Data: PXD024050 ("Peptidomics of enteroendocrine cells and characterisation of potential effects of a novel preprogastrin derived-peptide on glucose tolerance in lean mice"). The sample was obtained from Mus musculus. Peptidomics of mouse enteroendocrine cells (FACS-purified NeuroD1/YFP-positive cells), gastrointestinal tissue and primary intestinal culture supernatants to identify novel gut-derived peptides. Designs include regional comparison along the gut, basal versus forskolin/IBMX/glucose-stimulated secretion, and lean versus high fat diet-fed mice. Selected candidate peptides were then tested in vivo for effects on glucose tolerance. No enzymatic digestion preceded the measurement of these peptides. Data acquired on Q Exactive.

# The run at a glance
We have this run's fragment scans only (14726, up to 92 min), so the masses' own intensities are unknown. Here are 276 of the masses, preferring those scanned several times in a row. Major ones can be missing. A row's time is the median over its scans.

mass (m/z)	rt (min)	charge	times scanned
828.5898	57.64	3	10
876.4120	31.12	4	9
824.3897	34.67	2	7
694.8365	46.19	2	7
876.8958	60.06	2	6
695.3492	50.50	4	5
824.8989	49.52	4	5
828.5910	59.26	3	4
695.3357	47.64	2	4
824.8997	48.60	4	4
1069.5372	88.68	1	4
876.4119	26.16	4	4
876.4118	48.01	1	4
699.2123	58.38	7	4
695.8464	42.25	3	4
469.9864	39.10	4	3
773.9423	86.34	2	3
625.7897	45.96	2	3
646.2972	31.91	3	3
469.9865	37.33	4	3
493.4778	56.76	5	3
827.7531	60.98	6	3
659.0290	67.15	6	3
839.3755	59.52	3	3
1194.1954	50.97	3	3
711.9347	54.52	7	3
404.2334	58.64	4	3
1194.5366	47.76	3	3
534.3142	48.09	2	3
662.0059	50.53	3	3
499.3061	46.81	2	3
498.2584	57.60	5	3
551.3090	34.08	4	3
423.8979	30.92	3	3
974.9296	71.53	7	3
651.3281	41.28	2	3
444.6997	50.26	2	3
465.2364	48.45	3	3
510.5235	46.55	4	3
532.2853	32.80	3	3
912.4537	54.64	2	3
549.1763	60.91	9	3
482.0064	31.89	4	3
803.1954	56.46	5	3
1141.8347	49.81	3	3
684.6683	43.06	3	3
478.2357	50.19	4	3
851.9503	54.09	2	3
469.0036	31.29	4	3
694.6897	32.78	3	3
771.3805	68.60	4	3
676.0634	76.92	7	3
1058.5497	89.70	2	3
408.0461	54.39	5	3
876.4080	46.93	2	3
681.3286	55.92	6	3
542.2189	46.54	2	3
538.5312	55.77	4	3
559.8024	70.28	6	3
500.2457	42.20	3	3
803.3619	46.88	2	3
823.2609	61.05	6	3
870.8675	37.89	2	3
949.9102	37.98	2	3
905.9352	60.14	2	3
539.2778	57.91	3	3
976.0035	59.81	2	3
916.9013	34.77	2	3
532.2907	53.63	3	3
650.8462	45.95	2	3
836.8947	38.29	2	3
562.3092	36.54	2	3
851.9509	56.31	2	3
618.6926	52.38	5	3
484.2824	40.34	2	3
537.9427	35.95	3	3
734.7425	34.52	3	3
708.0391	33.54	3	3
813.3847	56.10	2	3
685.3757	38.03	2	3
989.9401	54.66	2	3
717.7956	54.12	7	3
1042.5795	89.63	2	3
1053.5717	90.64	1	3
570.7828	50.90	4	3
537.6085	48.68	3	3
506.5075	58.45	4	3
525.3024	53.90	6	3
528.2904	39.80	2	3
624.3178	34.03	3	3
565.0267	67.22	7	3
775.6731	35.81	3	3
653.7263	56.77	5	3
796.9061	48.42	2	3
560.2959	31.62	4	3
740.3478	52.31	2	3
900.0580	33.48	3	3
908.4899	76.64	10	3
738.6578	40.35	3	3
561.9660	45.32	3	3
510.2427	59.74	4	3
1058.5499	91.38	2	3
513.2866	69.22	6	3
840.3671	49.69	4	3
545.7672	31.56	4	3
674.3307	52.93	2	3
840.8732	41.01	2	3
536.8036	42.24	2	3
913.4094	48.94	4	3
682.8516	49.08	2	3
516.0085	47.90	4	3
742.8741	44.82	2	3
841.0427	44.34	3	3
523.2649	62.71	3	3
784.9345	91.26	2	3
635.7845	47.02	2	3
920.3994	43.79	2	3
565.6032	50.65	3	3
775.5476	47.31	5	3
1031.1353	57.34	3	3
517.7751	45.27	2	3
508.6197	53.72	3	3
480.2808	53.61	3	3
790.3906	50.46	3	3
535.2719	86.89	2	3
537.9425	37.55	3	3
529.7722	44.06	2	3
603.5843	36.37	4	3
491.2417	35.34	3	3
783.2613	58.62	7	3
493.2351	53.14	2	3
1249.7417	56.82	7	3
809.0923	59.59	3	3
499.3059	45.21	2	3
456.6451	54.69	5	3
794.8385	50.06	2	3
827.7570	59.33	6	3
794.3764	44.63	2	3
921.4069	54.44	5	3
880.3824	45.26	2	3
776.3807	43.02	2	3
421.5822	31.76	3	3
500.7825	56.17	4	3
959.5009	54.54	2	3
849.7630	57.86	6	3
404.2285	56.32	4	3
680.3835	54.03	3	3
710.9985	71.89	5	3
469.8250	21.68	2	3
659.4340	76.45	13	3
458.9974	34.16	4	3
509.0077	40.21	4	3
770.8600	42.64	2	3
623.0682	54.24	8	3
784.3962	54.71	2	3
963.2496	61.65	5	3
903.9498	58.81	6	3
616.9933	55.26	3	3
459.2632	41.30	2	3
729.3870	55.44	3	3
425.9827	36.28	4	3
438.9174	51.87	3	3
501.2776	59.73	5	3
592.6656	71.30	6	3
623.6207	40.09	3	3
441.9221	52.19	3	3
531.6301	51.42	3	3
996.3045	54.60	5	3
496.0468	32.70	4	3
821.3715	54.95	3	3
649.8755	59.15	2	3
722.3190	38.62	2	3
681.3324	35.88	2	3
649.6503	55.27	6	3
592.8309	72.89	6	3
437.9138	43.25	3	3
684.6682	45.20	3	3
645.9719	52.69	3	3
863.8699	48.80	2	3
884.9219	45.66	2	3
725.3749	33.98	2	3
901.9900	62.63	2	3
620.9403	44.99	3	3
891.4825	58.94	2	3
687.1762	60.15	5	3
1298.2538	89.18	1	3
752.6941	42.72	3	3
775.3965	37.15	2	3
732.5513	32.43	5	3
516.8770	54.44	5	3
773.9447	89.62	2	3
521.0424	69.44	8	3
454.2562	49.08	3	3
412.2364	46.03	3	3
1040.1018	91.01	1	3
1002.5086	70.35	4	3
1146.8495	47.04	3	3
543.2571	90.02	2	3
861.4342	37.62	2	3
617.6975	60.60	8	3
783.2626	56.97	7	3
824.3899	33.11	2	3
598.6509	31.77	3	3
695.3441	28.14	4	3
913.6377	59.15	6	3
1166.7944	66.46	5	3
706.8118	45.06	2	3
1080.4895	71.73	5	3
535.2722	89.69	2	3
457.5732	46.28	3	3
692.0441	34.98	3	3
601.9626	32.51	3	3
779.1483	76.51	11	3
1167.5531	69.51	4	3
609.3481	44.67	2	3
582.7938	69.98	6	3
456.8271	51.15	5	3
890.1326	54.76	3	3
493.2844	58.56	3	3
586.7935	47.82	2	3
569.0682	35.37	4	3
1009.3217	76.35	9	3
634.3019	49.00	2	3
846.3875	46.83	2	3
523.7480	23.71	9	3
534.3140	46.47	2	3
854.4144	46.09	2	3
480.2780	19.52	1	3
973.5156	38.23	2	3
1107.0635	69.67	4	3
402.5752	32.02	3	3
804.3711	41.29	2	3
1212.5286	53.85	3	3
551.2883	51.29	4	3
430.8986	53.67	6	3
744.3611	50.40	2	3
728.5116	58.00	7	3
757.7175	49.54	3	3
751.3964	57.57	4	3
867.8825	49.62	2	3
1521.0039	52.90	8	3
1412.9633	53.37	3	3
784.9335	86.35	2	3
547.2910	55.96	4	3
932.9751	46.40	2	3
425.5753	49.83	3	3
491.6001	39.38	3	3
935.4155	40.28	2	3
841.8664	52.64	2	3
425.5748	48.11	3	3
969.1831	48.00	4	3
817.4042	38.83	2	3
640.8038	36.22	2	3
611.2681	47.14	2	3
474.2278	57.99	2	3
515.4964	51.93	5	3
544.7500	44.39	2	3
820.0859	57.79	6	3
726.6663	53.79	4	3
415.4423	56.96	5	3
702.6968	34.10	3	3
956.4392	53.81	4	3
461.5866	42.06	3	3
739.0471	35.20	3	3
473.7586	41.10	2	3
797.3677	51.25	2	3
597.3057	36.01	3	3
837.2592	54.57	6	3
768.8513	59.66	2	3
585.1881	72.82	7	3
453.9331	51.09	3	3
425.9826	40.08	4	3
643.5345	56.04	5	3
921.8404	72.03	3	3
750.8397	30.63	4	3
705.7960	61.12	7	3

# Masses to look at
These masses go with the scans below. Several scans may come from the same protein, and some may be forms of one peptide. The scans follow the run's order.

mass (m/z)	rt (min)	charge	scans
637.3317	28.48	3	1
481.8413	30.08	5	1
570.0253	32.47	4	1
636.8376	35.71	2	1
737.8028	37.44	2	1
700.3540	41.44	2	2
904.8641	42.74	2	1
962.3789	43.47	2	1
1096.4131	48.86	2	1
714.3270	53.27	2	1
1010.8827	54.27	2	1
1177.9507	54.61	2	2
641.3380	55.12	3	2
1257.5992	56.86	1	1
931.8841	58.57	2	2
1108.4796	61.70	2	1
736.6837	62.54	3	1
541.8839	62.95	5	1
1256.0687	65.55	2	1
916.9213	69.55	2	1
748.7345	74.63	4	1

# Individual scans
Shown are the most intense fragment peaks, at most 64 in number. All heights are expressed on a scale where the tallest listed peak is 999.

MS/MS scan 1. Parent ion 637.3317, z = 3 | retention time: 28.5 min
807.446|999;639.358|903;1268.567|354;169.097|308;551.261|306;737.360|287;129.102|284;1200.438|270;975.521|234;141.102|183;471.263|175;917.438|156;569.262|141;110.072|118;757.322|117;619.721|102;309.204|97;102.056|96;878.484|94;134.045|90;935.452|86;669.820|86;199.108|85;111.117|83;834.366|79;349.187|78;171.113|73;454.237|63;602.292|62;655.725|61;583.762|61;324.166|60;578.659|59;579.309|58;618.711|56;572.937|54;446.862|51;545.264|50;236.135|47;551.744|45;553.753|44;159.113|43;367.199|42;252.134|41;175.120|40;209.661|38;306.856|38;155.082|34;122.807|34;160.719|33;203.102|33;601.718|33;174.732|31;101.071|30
Assigned peaks:
ion	m/z
y1	175.120
y4	471.263
y4^2	236.135
y6	639.358
y8	807.446
y9	878.484
y10	975.521
b3	324.166
b6	569.262
b8	737.360
b10	935.452
y4-NH3	454.237
b2-H2O	169.097
b6-H2O	551.261
b10-H2O	917.438
a2	159.113
int PT-CO	171.113
int PT	199.108
int PAPT	367.199
Q immonium	101.071
H immonium	110.072
Putative peptide: SVHSSAPAPTPAPAPAPAQR
Estimated confidence: fairly confident, 90%
Lower-ranked matches: n/a
Protein: Rab-like protein 6 (Rabl6, Q5U3K5)

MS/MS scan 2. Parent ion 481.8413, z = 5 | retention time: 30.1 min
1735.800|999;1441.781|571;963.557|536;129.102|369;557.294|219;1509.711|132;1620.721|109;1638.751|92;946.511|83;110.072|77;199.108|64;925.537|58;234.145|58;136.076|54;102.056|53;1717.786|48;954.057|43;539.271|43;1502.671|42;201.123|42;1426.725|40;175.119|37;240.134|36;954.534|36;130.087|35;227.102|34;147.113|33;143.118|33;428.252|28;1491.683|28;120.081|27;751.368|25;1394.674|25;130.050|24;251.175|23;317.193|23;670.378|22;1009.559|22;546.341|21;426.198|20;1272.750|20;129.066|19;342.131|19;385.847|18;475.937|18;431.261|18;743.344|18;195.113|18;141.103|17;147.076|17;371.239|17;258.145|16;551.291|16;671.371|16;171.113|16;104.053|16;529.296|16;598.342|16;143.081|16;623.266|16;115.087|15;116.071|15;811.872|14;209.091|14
Assigned peaks:
ion	m/z
y1	147.113
y2	234.145
y5	623.266
y6	751.368
y11	1394.674
y12	1509.711
y13	1638.751
y14	1735.800
b2	258.145
b4	428.252
b5	557.294
b6	670.378
y1-H2O	129.102
y1-NH3	130.087
y12-H2O	1491.683
y14-H2O	1717.786
b2-H2O	240.134
a5	529.296
int GL-CO	143.118
int GL	171.113
int PE-CO	199.108
int PE-H2O	209.091
int PE	227.102
int PED	342.131
E immonium	102.056
M immonium	104.053
Putative peptide: KEGLELPEDEEEKKKMEESK
Estimated confidence: confident, 99%
Lower-ranked matches: n/a
Protein: Heat shock protein HSP 90-beta (Hsp90ab1, P11499)

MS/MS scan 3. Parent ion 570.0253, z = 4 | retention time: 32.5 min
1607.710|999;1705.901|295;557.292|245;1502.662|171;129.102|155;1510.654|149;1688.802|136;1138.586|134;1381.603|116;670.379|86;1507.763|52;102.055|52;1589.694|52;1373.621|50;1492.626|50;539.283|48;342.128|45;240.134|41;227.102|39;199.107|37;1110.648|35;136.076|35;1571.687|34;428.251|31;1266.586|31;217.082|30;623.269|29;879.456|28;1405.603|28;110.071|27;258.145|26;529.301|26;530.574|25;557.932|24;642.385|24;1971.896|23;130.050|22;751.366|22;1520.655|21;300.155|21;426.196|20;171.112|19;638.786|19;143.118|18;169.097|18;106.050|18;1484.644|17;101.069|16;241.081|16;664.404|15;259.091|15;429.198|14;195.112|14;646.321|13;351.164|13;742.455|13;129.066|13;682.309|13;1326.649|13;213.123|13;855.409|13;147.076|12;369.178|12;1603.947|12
Compared with scan 2, this peptide measures about 128.10 Da lighter. Shared peaks include that scan's b2, b4, b5 and b6. Moved by the same mass: scan 2's y2 to 106.050 (y1 here), y6 to 623.269 (y5 here), y11 to 1266.586 (y10 here), y12 to 1381.603 (y11 here), y13 to 1510.654 (y12 here).
Assigned peaks:
ion	m/z
y1	106.050
y5	623.269
y6	751.366
y7	879.456
y10	1266.586
y11	1381.603
y12	1510.654
y13	1607.710
b2	258.145
b4	428.251
b5	557.292
b6	670.379
y2-H2O	217.082
y11-H2O^2	682.309
y13-H2O	1589.694
b2-H2O	240.134
b5-H2O	539.283
a5	529.301
a6	642.385
int GL-CO	143.118
int GL	171.112
int PE-CO	199.107
int PE	227.102
int EE-H2O	241.081
int EE	259.091
int EGL	300.155
int PED	342.128
int EGLE	429.198
E immonium	102.055
Putative peptide: KEGLELPEDEEEKKKMEES
Estimated confidence: confident, 99%
Lower-ranked matches: n/a
Protein: Heat shock protein HSP 90-beta (Hsp90ab1, P11499)

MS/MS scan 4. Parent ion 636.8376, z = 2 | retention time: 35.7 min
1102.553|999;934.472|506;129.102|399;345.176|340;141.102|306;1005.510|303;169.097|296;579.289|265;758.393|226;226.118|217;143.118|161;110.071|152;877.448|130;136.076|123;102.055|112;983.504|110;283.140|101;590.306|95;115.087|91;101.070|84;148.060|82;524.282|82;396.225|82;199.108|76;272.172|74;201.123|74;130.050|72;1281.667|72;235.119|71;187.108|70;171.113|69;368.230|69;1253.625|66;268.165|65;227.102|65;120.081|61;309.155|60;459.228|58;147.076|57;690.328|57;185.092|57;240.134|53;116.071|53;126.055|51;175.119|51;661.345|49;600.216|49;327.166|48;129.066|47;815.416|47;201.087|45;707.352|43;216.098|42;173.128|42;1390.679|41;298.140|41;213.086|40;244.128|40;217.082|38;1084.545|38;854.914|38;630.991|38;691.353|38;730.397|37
Assigned peaks:
ion	m/z
y3	345.176
y5	579.289
y6	707.352
y8	877.448
y9	934.472
y10	1005.510
y11	1102.553
b2	171.113
b3	268.165
b5	396.225
y1-H2O	102.055
y3-H2O	327.166
y6-NH3	690.328
y9-NH3^2	459.228
y11-H2O	1084.545
a2	143.118
a5	368.230
int AG	129.066
int PA-CO	141.102
int PA	169.097
int QP	226.118
int PH	235.119
int PAGG	283.140
int PAGGIQ	524.282
Q immonium	101.070
H immonium	110.071
Putative peptide: GLPAGGIQPHPQT
Estimated confidence: confident, 99%
Lower-ranked matches: n/a
Protein: CD2-associated protein (Cd2ap, Q9JLQ0)

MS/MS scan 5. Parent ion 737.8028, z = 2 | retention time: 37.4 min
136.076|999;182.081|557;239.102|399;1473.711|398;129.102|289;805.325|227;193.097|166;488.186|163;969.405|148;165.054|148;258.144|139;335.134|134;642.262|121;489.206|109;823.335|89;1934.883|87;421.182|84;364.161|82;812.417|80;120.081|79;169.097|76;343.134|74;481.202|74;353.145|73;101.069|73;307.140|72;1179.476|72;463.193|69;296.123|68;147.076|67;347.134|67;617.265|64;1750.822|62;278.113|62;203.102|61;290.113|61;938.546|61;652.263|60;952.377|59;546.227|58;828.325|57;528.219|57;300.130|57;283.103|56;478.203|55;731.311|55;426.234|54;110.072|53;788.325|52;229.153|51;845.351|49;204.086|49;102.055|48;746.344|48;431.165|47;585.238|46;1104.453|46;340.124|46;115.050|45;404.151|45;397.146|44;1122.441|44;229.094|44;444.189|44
Assigned peaks:
ion	m/z
y1	182.081
y2	239.102
y3	296.123
y4	353.145
y5	481.202
y7	652.263
y10	969.405
b2	115.050
b3	278.113
b4	335.134
b10	823.335
b14	1179.476
y10-NH3	952.377
b6-H2O	431.165
b7-H2O	488.186
b8-H2O	585.238
b9-H2O	642.262
b10-H2O	805.325
b13-H2O	1104.453
a4	307.140
int GGGG	229.094
int GNQ	300.130
int YGNQ	463.193
int PGYGN	489.206
int PGYGNQ	617.265
Q immonium	101.069
Y immonium	136.076
Putative peptide: GGYGGGGPGYGNQGGGY
Estimated confidence: confident, 99%
Lower-ranked matches: n/a
Protein: Heterogeneous nuclear ribonucleoproteins A2/B1 (Hnrnpa2b1, O88569) (or a close relative)

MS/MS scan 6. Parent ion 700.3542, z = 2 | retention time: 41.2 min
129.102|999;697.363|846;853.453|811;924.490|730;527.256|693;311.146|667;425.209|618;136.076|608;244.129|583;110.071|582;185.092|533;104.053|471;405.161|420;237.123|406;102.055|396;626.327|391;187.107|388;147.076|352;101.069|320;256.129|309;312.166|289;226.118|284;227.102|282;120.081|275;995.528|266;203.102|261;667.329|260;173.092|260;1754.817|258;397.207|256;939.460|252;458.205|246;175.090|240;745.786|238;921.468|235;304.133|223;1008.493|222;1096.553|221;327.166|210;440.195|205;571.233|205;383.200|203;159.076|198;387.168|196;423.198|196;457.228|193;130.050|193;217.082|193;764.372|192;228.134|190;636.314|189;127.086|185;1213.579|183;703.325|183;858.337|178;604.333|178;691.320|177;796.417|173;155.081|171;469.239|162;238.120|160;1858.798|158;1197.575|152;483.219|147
Assigned peaks:
ion	m/z
y3	312.166
y4	383.200
y6	527.256
y7	626.327
y8	697.363
y10	853.453
y11	924.490
y12	995.528
b3	304.133
b4-H2O	387.168
b5-H2O	458.205
a2	175.090
int TAA-H2O	226.118
int AGV	228.134
int TAA	244.129
M immonium	104.053
H immonium	110.071
Putative peptide: MATTAAGVAVGSAVGH
Estimated confidence: confident, 99%
Lower-ranked matches: n/a
Protein: Coiled-coil-helix-coiled-coil-helix domain-containing protein 2 (Chchd2, Q9D1L0)

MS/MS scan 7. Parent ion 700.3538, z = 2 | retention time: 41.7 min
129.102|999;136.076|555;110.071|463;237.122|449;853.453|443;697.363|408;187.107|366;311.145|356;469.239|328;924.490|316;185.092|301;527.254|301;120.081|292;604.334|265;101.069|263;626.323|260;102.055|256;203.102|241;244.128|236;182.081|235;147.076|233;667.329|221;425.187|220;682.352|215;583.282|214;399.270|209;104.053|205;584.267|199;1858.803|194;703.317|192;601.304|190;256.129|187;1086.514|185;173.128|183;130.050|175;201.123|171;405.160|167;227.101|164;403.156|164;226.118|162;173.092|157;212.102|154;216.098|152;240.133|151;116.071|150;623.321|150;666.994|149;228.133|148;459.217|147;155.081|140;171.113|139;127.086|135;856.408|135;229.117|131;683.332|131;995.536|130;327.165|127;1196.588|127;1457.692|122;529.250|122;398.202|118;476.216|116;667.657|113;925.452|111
Same precursor as scan 6. Recurring here: that scan's y6, y7, y8, y10, y11 and y12.
Assigned peaks:
ion	m/z
y6	527.254
y7	626.323
y8	697.363
y10	853.453
y11	924.490
y12	995.536
b5	476.216
b6-H2O	529.250
M immonium	104.053
H immonium	110.071
Putative peptide: MATTAAGVAVGSAVGH
Estimated confidence: fairly confident, 90%
Lower-ranked matches: n/a
Protein: Coiled-coil-helix-coiled-coil-helix domain-containing protein 2 (Chchd2, Q9D1L0)

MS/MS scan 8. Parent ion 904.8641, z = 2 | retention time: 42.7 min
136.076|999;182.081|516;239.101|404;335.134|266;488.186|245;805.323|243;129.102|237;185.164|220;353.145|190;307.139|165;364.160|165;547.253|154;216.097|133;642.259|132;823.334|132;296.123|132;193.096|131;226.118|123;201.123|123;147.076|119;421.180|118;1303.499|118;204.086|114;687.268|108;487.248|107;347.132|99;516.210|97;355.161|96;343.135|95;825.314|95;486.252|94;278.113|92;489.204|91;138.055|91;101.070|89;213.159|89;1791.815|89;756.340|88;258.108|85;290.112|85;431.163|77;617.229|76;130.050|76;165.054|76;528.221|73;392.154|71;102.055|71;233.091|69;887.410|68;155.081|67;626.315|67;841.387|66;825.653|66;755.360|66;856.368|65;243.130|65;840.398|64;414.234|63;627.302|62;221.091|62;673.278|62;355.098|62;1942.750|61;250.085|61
Relative to scan 5, the neutral mass is about 334.12 Da heavier. Shared peaks include that scan's b3, b4, b10, y1, y2, y3 and y4.
Assigned peaks:
ion	m/z
y1	182.081
y2	239.101
y3	296.123
y4	353.145
y5	516.210
y8	687.268
b3	278.113
b4	335.134
b5	392.154
b10	823.334
y2-H2O	221.091
b6-H2O	431.163
b7-H2O	488.186
b9-H2O	642.259
b10-H2O	805.323
a4	307.139
a5	364.160
int GP	155.081
int PGYGN	489.204
Q immonium	101.070
Y immonium	136.076
Putative peptide: GGYGGGGPGYGNQGGGYGGGY
Estimated confidence: confident, 99%
Lower-ranked matches: n/a
Protein: Heterogeneous nuclear ribonucleoproteins A2/B1 (Hnrnpa2b1, O88569)

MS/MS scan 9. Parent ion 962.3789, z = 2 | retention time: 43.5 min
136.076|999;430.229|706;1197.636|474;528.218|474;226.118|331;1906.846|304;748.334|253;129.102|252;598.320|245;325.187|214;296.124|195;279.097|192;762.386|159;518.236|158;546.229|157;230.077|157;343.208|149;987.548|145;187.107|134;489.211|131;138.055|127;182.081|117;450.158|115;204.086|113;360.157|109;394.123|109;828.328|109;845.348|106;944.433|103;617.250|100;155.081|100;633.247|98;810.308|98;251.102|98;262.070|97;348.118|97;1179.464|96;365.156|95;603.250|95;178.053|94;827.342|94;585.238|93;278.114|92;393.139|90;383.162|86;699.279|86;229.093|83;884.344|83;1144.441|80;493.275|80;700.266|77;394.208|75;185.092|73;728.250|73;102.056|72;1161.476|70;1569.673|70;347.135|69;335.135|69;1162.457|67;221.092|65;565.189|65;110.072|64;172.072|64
Assigned peaks:
ion	m/z
y1	182.081
y2	296.124
b3	172.072
b4	229.093
b6	383.162
b7	546.229
b8	603.250
b10	845.348
b14	1179.464
y2-H2O	278.114
y2-NH3	279.097
y3-H2O	393.139
y3-NH3	394.123
y7-NH3	728.250
b6-H2O	365.156
b7-H2O	528.218
b8-H2O	585.238
b9-H2O	699.279
b9-NH3	700.266
b10-H2O	827.342
b10-NH3	828.328
b14-H2O	1161.476
b14-NH3	1162.457
a7	518.236
int YGN	335.135
int GYDN	450.158
int PGYGN	489.211
Y immonium	136.076
Putative peptide: GGGGPGYGNQGGGYGGGYDNY
Estimated confidence: fairly confident, 90%
Lower-ranked matches: n/a
Protein: Heterogeneous nuclear ribonucleoproteins A2/B1 (Hnrnpa2b1, O88569)

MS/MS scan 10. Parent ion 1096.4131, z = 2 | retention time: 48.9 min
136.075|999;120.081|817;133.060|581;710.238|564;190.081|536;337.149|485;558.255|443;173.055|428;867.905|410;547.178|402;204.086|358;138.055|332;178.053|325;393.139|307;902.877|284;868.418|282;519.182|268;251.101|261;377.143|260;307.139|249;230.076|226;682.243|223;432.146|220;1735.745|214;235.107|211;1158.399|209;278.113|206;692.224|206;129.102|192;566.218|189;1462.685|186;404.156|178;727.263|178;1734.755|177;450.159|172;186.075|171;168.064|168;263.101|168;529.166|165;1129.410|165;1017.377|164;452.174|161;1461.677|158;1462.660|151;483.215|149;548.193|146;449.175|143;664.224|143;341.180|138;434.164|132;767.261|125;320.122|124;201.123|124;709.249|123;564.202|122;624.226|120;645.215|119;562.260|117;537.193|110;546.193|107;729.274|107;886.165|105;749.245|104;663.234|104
Assigned peaks:
ion	m/z
y1	133.060
y2	190.081
y3	337.149
y4	452.174
y5	566.218
y6	729.274
y10	1017.377
b5	450.159
b6	564.202
b7	727.263
y2-NH3	173.055
y3-NH3	320.122
y4-H2O	434.164
b5-H2O	432.146
b6-H2O	546.193
b6-NH3	547.178
b7-H2O	709.249
b7-NH3	710.238
b8-NH3	767.261
b12-NH3	1158.399
int DN	230.076
int DF-CO	235.107
int SY	251.101
int DF	263.101
int NY	278.113
int NDF	377.143
int YDN	393.139
F immonium	120.081
Y immonium	136.075
Putative peptide: GGGYDNYGGGNYGSGSYNDFGN
Estimated confidence: fairly confident, 90%
Lower-ranked matches: n/a
Protein: Heterogeneous nuclear ribonucleoproteins A2/B1 (Hnrnpa2b1, O88569)

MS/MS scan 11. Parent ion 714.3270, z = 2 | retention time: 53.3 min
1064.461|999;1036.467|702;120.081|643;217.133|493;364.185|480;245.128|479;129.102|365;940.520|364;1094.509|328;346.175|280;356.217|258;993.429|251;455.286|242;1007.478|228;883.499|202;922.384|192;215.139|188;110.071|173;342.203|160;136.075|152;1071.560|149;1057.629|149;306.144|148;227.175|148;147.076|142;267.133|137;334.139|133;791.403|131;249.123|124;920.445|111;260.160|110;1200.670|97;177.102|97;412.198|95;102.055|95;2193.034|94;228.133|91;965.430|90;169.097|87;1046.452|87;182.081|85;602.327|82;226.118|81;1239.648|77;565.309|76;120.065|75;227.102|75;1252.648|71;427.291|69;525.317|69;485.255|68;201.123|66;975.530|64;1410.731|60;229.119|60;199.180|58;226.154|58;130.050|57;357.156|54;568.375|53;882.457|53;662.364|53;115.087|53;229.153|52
Assigned peaks:
ion	m/z
y1	120.065
y2	267.133
y3	364.185
y6	662.364
y7	791.403
y8	920.445
y9	1007.478
y10	1094.509
b1	130.050
b3	334.139
b8	922.384
b9	993.429
b10	1064.461
y2-H2O	249.123
y3-H2O	346.175
b10-H2O	1046.452
a1	102.055
a3	306.144
a9	965.430
a10	1036.467
int AP	169.097
int PF-CO	217.133
int PF	245.128
F immonium	120.081
Putative peptide: [+42.0106]-SGFSSEERAAPFT
Estimated confidence: confident, 99%
Lower-ranked matches: n/a
Protein: Inorganic pyrophosphatase (Ppa1, Q9D819)

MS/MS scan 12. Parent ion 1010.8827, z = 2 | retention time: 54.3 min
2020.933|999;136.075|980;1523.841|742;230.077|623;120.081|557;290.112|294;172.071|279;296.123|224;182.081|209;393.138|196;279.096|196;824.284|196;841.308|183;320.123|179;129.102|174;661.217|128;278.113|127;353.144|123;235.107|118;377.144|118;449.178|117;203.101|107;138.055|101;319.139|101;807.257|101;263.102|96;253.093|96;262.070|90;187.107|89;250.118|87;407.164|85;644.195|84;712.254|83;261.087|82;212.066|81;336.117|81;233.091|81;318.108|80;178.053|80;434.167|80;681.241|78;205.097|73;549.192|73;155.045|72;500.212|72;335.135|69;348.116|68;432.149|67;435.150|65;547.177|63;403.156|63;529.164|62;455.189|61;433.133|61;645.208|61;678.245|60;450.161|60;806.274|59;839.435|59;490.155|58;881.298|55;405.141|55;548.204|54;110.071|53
Assigned peaks:
ion	m/z
y1	182.081
y2	296.123
y3	353.144
y4	500.212
b2	230.077
b3	393.138
b4	450.161
b7	678.245
b8	841.308
y2-H2O	278.113
y2-NH3	279.096
y3-H2O	335.135
y3-NH3	336.117
y6-NH3	712.254
b2-H2O	212.066
b4-H2O	432.149
b4-NH3	433.133
b5-NH3	490.155
b6-NH3	547.177
b7-NH3	661.217
b8-NH3	824.284
b9-NH3	881.298
int GN	172.071
int FG	205.097
int DF-CO	235.107
int DF	263.102
int FGN	319.139
int DFG	320.123
int NDF	377.144
int NDFG	434.167
F immonium	120.081
Y immonium	136.075
Putative peptide: DNYGGGNYGSGSYNDFGNY
Estimated confidence: confident, 98%
Lower-ranked matches: n/a
Protein: Heterogeneous nuclear ribonucleoproteins A2/B1 (Hnrnpa2b1, O88569)

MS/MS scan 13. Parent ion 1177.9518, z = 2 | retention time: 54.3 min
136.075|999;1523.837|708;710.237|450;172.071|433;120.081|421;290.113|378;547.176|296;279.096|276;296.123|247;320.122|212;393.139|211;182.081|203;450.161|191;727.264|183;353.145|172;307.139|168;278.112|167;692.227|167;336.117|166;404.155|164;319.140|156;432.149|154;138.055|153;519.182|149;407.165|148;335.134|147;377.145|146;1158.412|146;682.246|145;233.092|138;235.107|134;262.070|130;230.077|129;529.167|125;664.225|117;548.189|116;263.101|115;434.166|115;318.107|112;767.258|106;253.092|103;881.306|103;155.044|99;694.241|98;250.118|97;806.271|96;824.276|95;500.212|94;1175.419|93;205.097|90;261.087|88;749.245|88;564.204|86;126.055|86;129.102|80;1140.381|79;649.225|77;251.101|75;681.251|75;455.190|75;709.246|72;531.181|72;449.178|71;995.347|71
Relative to scan 10, the neutral mass is about 163.08 Da heavier. The peaks in common include scan 10's b5, b6 and b7.
Assigned peaks:
ion	m/z
y1	182.081
y2	296.123
y3	353.145
y4	500.212
b3	172.071
b4	335.134
b5	450.161
b6	564.204
b7	727.264
y2-H2O	278.112
y2-NH3	279.096
y3-NH3	336.117
b5-H2O	432.149
b6-NH3	547.176
b7-NH3	710.237
b8-NH3	767.258
b9-NH3	824.276
b10-NH3	881.306
b11-NH3	995.347
b12-NH3	1158.412
a4	307.139
int FG	205.097
int DN	230.077
int SY-H2O	233.092
int DF-CO	235.107
int SY	251.101
int DF	263.101
int FGN	319.140
int DFG	320.122
int NDF	377.145
int YDN	393.139
int NDFG	434.166
F immonium	120.081
Y immonium	136.075
Putative peptide: GGGYDNYGGGNYGSGSYNDFGNY
Estimated confidence: fairly confident, 90%
Lower-ranked matches: n/a
Protein: Heterogeneous nuclear ribonucleoproteins A2/B1 (Hnrnpa2b1, O88569)

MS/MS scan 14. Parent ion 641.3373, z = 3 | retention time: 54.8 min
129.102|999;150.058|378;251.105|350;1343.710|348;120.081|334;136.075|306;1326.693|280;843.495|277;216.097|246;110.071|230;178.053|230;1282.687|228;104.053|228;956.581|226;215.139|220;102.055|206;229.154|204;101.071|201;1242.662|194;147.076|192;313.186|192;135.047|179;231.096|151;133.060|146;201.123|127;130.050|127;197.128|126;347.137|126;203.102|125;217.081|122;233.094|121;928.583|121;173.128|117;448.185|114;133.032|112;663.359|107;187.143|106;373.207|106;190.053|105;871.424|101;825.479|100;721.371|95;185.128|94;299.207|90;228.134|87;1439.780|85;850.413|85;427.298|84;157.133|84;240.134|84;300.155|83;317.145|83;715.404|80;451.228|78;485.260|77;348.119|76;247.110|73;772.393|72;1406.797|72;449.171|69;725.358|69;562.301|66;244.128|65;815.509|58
Assigned peaks:
ion	m/z
y1	150.058
y2	251.105
b3	299.207
b4	427.298
b8	843.495
b9	956.581
b12	1242.662
b13	1343.710
y2-H2O	233.094
y3-H2O	347.137
y3-NH3	348.119
y4-H2O	448.185
y4-NH3	449.171
b8-H2O	825.479
b13-NH3	1326.693
b13-H2O^2	663.359
b14-NH3	1439.780
a9	928.583
int TNT	317.145
E immonium	102.055
M immonium	104.053
Putative peptide: KGIKSVTELNGDTITNTM
Estimated confidence: fairly confident, 90%
Lower-ranked matches: n/a
Protein: Fatty acid-binding protein, liver (Fabp1, P12710)

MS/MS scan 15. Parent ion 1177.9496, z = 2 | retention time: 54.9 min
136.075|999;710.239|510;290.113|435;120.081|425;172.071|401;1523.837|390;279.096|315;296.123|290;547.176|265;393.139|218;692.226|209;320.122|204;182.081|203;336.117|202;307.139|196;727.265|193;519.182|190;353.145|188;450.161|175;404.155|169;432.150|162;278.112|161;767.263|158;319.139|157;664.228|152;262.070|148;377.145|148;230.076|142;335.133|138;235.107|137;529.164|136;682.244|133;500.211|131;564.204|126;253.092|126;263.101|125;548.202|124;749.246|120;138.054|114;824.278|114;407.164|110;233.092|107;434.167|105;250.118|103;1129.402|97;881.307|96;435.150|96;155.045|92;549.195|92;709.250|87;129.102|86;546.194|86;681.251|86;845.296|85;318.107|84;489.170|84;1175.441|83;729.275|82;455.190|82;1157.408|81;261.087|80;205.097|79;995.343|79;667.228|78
Same precursor as scan 13. Shared peaks include scan 13's b4, b5, b6, b7, y1, y2, y3 and y4.
Assigned peaks:
ion	m/z
y1	182.081
y2	296.123
y3	353.145
y4	500.211
y6	729.275
b3	172.071
b4	335.133
b5	450.161
b6	564.204
b7	727.265
b12	1175.441
y2-H2O	278.112
y2-NH3	279.096
y3-NH3	336.117
b5-H2O	432.150
b6-H2O	546.194
b6-NH3	547.176
b7-H2O	709.250
b7-NH3	710.239
b8-NH3	767.263
b9-NH3	824.278
b10-NH3	881.307
b11-NH3	995.343
a4	307.139
int FG	205.097
int DN	230.076
int DF-CO	235.107
int DF	263.101
int FGN	319.139
int DFG	320.122
int NDF	377.145
int YDN	393.139
int NDFG	434.167
F immonium	120.081
Y immonium	136.075
Putative peptide: GGGYDNYGGGNYGSGSYNDFGNY
Estimated confidence: confident, 99%
Lower-ranked matches: n/a
Protein: Heterogeneous nuclear ribonucleoproteins A2/B1 (Hnrnpa2b1, O88569)

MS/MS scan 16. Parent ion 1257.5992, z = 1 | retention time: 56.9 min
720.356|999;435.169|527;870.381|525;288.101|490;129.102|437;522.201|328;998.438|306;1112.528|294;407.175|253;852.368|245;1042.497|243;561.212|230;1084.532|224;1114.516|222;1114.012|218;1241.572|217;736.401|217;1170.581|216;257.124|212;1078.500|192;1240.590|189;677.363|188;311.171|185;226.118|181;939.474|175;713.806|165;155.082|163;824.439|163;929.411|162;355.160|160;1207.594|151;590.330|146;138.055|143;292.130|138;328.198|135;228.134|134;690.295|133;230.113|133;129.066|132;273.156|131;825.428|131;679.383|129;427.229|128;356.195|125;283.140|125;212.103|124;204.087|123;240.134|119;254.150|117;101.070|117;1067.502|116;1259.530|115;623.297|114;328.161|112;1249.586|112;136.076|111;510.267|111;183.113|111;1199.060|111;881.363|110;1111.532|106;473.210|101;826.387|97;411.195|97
Assigned peaks:
ion	m/z
y5	679.383
y6	736.401
y9	1084.532
b2	288.101
b3	435.169
b4	522.201
b7	870.381
b8	998.438
b9	1111.532
y1-H2O	129.066
b5-H2O	561.212
b6-NH3	690.295
b7-H2O	852.368
a3	407.175
int SGK	273.156
int FSG	292.130
Q immonium	101.070
Y immonium	136.076
Putative peptide: [+42.0106]-MNFSGKYQLQ
Estimated confidence: confident, 99%
Lower-ranked matches: n/a
Protein: Fatty acid-binding protein, liver (Fabp1, P12710)

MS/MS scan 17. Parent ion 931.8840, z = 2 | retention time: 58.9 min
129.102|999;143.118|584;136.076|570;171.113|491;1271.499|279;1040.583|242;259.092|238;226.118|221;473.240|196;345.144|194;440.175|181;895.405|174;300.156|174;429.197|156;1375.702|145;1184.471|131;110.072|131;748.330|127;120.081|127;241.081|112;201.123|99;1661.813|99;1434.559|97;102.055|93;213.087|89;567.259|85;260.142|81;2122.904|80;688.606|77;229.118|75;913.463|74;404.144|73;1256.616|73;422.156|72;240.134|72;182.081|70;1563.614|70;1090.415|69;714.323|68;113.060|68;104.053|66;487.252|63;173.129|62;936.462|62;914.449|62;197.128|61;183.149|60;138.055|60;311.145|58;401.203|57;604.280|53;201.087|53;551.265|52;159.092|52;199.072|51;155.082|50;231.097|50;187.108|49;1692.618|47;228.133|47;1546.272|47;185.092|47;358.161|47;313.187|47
Assigned peaks:
ion	m/z
y1	182.081
y2	345.144
y3	473.240
y4	604.280
y6	748.330
y7	895.405
y9	1184.471
y10	1271.499
y11	1434.559
y12	1563.614
b2	171.113
b3	300.156
b4	429.197
a2	143.118
a4	401.203
int VE-CO	201.123
int VE	229.118
int EE-CO	231.097
int EE-H2O	241.081
int EE	259.092
int MK	260.142
int VEE	358.161
int EEY-H2O	404.144
int EEY	422.156
E immonium	102.055
M immonium	104.053
F immonium	120.081
Y immonium	136.076
Putative peptide: AVEEYSC[+57.0215]EFGSMKYY
Estimated confidence: confident, 99%
Lower-ranked matches: n/a
Protein: Solute carrier family 25 member 3 (Slc25a3, Q8VEM8)

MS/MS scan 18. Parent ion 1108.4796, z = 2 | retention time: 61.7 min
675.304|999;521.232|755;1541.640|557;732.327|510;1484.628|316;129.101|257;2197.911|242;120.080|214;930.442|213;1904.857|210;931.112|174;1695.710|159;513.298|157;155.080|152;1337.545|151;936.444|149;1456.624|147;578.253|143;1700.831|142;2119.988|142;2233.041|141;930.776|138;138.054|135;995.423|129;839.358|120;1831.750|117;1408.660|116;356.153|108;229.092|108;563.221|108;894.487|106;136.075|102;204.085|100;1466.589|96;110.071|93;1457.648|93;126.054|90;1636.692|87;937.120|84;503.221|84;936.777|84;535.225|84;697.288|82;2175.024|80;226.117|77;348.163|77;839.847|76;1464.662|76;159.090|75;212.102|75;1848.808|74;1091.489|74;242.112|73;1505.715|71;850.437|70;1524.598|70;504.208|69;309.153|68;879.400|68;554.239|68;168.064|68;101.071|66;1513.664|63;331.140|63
Assigned peaks:
ion	m/z
y5	521.232
y6	578.253
y7	675.304
y8	732.327
y9	879.400
y16	1464.662
y18	1636.692
b3	229.092
b10	995.423
b15	1337.545
b16	1484.628
b17	1541.640
b19	1695.710
y5-H2O	503.221
y5-NH3	504.208
b6-NH3	563.221
b16-H2O	1466.589
b17-NH3	1524.598
b19-H2O^2	839.358
b19-NH3^2	839.847
b21-H2O	1831.750
a16	1456.624
int GP	155.080
int GPG	212.102
int PGS	242.112
int GPGP	309.153
int PGSN	356.153
F immonium	120.080
Putative peptide: GGNFGFGDSRGGGGNFGPGPGSNF
Estimated confidence: fairly confident, 90%
Lower-ranked matches: n/a
Protein: Heterogeneous nuclear ribonucleoproteins A2/B1 (Hnrnpa2b1, O88569)

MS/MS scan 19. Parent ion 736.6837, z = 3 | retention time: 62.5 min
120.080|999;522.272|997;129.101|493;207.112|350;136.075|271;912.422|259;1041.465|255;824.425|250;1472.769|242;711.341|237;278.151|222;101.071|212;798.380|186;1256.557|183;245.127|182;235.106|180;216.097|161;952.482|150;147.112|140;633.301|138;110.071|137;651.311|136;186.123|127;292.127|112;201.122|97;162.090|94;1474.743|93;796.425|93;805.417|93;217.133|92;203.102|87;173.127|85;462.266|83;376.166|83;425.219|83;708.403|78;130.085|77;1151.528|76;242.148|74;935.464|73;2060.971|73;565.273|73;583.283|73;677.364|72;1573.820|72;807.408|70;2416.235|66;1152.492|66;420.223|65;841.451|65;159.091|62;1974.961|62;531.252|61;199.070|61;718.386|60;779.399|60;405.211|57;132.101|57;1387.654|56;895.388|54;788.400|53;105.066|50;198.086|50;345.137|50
Assigned peaks:
ion	m/z
y1	147.112
y2	278.151
y3	425.219
y4	522.272
y5	651.311
y6	798.380
y7	912.422
y8	1041.465
y10	1256.557
y17	2060.971
b2	235.106
b3	292.127
b4	420.223
b5	583.283
b6	711.341
b7	824.425
b8	952.482
y1-H2O	129.101
y1-NH3	130.085
y5-H2O	633.301
y7-NH3	895.388
y9-NH3	1152.492
b5-H2O	565.273
b8-NH3	935.464
a2	207.112
a7	796.425
int GK	186.123
int QS-H2O	198.086
int QS	216.097
int PF-CO	217.133
int QL	242.148
int PF	245.127
int SQE	345.137
int PFM	376.166
int YQL	405.211
Q immonium	101.071
F immonium	120.080
Y immonium	136.075
Putative peptide: FSGKYQLQSQENFEPFMK
Estimated confidence: confident, 99%
Lower-ranked matches: n/a
Protein: Fatty acid-binding protein, liver (Fabp1, P12710)

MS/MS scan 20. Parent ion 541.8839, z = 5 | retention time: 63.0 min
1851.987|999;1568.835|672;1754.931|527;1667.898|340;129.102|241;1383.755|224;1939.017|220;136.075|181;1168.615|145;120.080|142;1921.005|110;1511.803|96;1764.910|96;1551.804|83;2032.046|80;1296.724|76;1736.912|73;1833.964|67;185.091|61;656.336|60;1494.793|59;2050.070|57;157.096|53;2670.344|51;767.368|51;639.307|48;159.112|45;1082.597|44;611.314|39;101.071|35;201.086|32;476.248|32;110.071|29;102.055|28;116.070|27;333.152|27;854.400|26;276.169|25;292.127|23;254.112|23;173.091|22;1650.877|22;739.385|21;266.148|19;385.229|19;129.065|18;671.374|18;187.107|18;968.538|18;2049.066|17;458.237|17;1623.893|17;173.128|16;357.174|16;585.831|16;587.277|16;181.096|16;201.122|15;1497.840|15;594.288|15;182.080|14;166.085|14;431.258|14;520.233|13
Assigned peaks:
ion	m/z
y3	385.229
y10	1296.724
y11	1383.755
y12	1511.803
y13	1568.835
y14	1667.898
y15	1754.931
y16	1851.987
y17	1939.017
b2	276.169
b4	476.248
b5	639.307
b6	767.368
b7	854.400
y5-NH3	671.374
y12-NH3	1494.793
y13-NH3	1551.804
y14-NH3	1650.877
y15-H2O	1736.912
y16-H2O	1833.964
y17-H2O	1921.005
y18-H2O	2049.066
b4-H2O	458.237
a5	611.314
int VG-CO	129.102
int VG	157.096
int SV-CO	159.112
int AE-CO	173.091
int SP	185.091
int SV	187.107
int AE	201.086
int YQ	292.127
Q immonium	101.071
E immonium	102.055
F immonium	120.080
Y immonium	136.075
Putative peptide: FKAEYQSPSVGQSKGYFLFRPRN-[-0.9840]
Estimated confidence: confident, 99%
Lower-ranked matches: n/a
Protein: Neuromedin-U (Nmu, Q9QXK8)

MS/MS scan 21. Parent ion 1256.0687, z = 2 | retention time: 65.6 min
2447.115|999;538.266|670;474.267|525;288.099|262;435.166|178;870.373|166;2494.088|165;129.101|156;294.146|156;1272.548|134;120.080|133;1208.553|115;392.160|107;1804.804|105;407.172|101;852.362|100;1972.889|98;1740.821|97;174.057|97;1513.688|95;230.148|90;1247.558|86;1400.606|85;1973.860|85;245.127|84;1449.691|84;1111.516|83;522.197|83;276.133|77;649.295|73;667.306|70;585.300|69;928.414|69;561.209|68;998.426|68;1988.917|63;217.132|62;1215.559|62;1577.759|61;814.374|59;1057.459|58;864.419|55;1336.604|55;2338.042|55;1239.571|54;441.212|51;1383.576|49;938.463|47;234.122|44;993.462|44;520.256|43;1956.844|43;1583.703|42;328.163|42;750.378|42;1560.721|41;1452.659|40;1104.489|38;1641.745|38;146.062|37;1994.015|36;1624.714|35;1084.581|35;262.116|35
Relative to scan 16, this peptide measures about 1253.53 Da heavier. The peaks in common include that scan's b2, b3, b4, b7, b8 and b9.
Assigned peaks:
ion	m/z
y2	294.146
y3	441.212
y4	538.266
y5	667.306
y6	814.374
y7	928.414
y8	1057.459
y10	1272.548
y11	1400.606
y12	1513.688
y13	1641.745
y14	1804.804
b1	174.057
b2	288.099
b3	435.166
b4	522.197
b7	870.373
b8	998.426
b9	1111.516
b10	1239.571
b13	1583.703
b16	1973.860
y1-H2O	129.101
y2-CH4SO	230.148
y2-H2O	276.133
y4-CH4SO	474.267
y4-H2O	520.256
y5-H2O	649.295
y6-CH4SO	750.378
y7-CH4SO	864.419
y8-CH4SO	993.462
y10-CH4SO	1208.553
y11-CH4SO	1336.604
y11-NH3	1383.576
y12-CH4SO	1449.691
y13-NH3	1624.714
y16-NH3	1972.889
b5-H2O	561.209
b7-H2O	852.362
b16-NH3	1956.844
a1	146.062
a3	407.172
int PF-CO	217.132
int NF-CO	234.122
int PF	245.127
int NF	262.116
int PFM[+15.9949]	392.160
F immonium	120.080
Putative peptide: [+42.0106]-MNFSGKYQLQSQENFEPFM[+15.9949]K
Estimated confidence: confident, 99%
Lower-ranked matches: n/a
Protein: Fatty acid-binding protein, liver (Fabp1, P12710)

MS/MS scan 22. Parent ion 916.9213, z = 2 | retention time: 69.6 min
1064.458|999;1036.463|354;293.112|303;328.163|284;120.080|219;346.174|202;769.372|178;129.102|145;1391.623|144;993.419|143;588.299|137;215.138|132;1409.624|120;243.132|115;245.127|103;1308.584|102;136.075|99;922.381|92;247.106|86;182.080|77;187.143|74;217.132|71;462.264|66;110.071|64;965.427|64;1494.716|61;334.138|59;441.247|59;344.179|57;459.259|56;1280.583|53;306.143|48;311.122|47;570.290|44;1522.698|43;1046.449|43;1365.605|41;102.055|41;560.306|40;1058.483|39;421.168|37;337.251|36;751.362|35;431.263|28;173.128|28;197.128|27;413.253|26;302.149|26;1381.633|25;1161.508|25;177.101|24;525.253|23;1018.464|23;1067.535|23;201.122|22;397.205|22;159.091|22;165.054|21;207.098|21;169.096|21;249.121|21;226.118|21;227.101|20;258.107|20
Against scan 11, the neutral mass is about 405.19 Da heavier. Recurring here: scan 11's b3, b8, b9 and b10. Moved by the same mass: that scan's y1 to 525.253 (y4 here), y3 to 769.372 (y6 here), y6 to 1067.535 (y9 here).
Assigned peaks:
ion	m/z
y1	182.080
y2	311.122
y4	525.253
y6	769.372
y9	1067.535
b3	334.138
b4	421.168
b8	922.381
b9	993.419
b10	1064.458
b11	1161.508
b12	1308.584
b13	1409.624
b14	1522.698
y2-H2O	293.112
y6-H2O	751.362
b10-H2O	1046.449
b13-H2O	1391.623
a1	102.055
a3	306.143
a9	965.427
a10	1036.463
a12	1280.583
a13	1381.633
a14	1494.716
int AP	169.096
int TL-CO	187.143
int TL-H2O	197.128
int TL	215.138
int PF-CO	217.132
int LE	243.132
int PF	245.127
int FT	249.121
int PFT-H2O	328.163
int TLE	344.179
int PFT	346.174
int PFTL	459.259
int PFTLE	588.299
F immonium	120.080
Y immonium	136.075
Putative peptide: [+42.0106]-SGFSSEERAAPFTLEY
Estimated confidence: confident, 99%
Lower-ranked matches: n/a
Protein: Inorganic pyrophosphatase (Ppa1, Q9D819)

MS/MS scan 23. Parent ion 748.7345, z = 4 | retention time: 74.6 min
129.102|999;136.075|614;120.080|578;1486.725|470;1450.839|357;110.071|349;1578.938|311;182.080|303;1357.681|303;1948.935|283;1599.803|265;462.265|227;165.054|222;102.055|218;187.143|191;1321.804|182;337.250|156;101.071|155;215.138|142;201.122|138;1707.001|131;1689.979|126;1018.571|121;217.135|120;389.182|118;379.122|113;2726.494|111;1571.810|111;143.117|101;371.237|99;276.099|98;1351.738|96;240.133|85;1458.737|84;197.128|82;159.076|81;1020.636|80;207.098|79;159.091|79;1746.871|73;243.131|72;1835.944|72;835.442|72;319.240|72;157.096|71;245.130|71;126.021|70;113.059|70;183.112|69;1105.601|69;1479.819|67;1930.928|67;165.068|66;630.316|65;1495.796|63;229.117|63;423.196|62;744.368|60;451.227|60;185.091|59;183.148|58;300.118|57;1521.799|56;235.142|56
Assigned peaks: no assignments
Putative peptide: no peptide assigned

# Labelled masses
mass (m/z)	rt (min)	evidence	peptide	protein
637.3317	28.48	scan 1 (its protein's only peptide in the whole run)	SVHSSAPAPTPAPAPAPAQR	Rabl6 (rests on one peptide)
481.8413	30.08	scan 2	KEGLELPEDEEEKKKMEESK	Hsp90ab1
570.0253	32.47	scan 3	KEGLELPEDEEEKKKMEES	Hsp90ab1
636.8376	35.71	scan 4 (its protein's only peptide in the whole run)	GLPAGGIQPHPQT	Cd2ap (rests on one peptide)
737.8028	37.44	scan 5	GGYGGGGPGYGNQGGGY	Hnrnpa2b1 (or a close relative)
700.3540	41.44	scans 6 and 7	MATTAAGVAVGSAVGH	Chchd2
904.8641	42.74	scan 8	GGYGGGGPGYGNQGGGYGGGY	Hnrnpa2b1
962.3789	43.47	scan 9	GGGGPGYGNQGGGYGGGYDNY	Hnrnpa2b1
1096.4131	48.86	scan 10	GGGYDNYGGGNYGSGSYNDFGN	Hnrnpa2b1
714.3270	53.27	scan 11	[+42.0106]-SGFSSEERAAPFT	Ppa1
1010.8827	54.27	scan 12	DNYGGGNYGSGSYNDFGNY	Hnrnpa2b1
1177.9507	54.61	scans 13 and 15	GGGYDNYGGGNYGSGSYNDFGNY	Hnrnpa2b1
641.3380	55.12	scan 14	KGIKSVTELNGDTITNTM	Fabp1
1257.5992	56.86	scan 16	[+42.0106]-MNFSGKYQLQ	Fabp1
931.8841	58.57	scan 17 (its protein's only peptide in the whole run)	AVEEYSC[+57.0215]EFGSMKYY	Slc25a3 (rests on one peptide)
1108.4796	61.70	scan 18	GGNFGFGDSRGGGGNFGPGPGSNF	Hnrnpa2b1
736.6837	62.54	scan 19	FSGKYQLQSQENFEPFMK	Fabp1
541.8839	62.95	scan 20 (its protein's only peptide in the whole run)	FKAEYQSPSVGQSKGYFLFRPRN-[-0.9840]	Nmu (rests on one peptide)
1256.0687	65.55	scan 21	[+42.0106]-MNFSGKYQLQSQENFEPFM[+15.9949]K	Fabp1
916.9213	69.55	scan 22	[+42.0106]-SGFSSEERAAPFTLEY	Ppa1
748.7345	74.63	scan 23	unknown	-

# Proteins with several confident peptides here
- Scans 2 and 3: 2 peptides of Heat shock protein HSP 90-beta (Hsp90ab1, P11499). These scans cover residues 538-557 of its 724 residues.
- Scans 5, 8, 9, 10, 12, 13, 15 and 18: 7 peptides of Heterogeneous nuclear ribonucleoproteins A2/B1 (Hnrnpa2b1, O88569). These scans cover residues 204-227 and 267-306 of its 353 residues. 1 of the peptides could also come from a close relative.
- Scans 11 and 22: 2 peptides of Inorganic pyrophosphatase (Ppa1, Q9D819). These scans cover residues 2-17 of its 289 residues.
- Scans 14, 16, 19 and 21: 4 peptides of Fatty acid-binding protein, liver (Fabp1, P12710). These scans cover residues 1-20 and 96-113 of its 127 residues.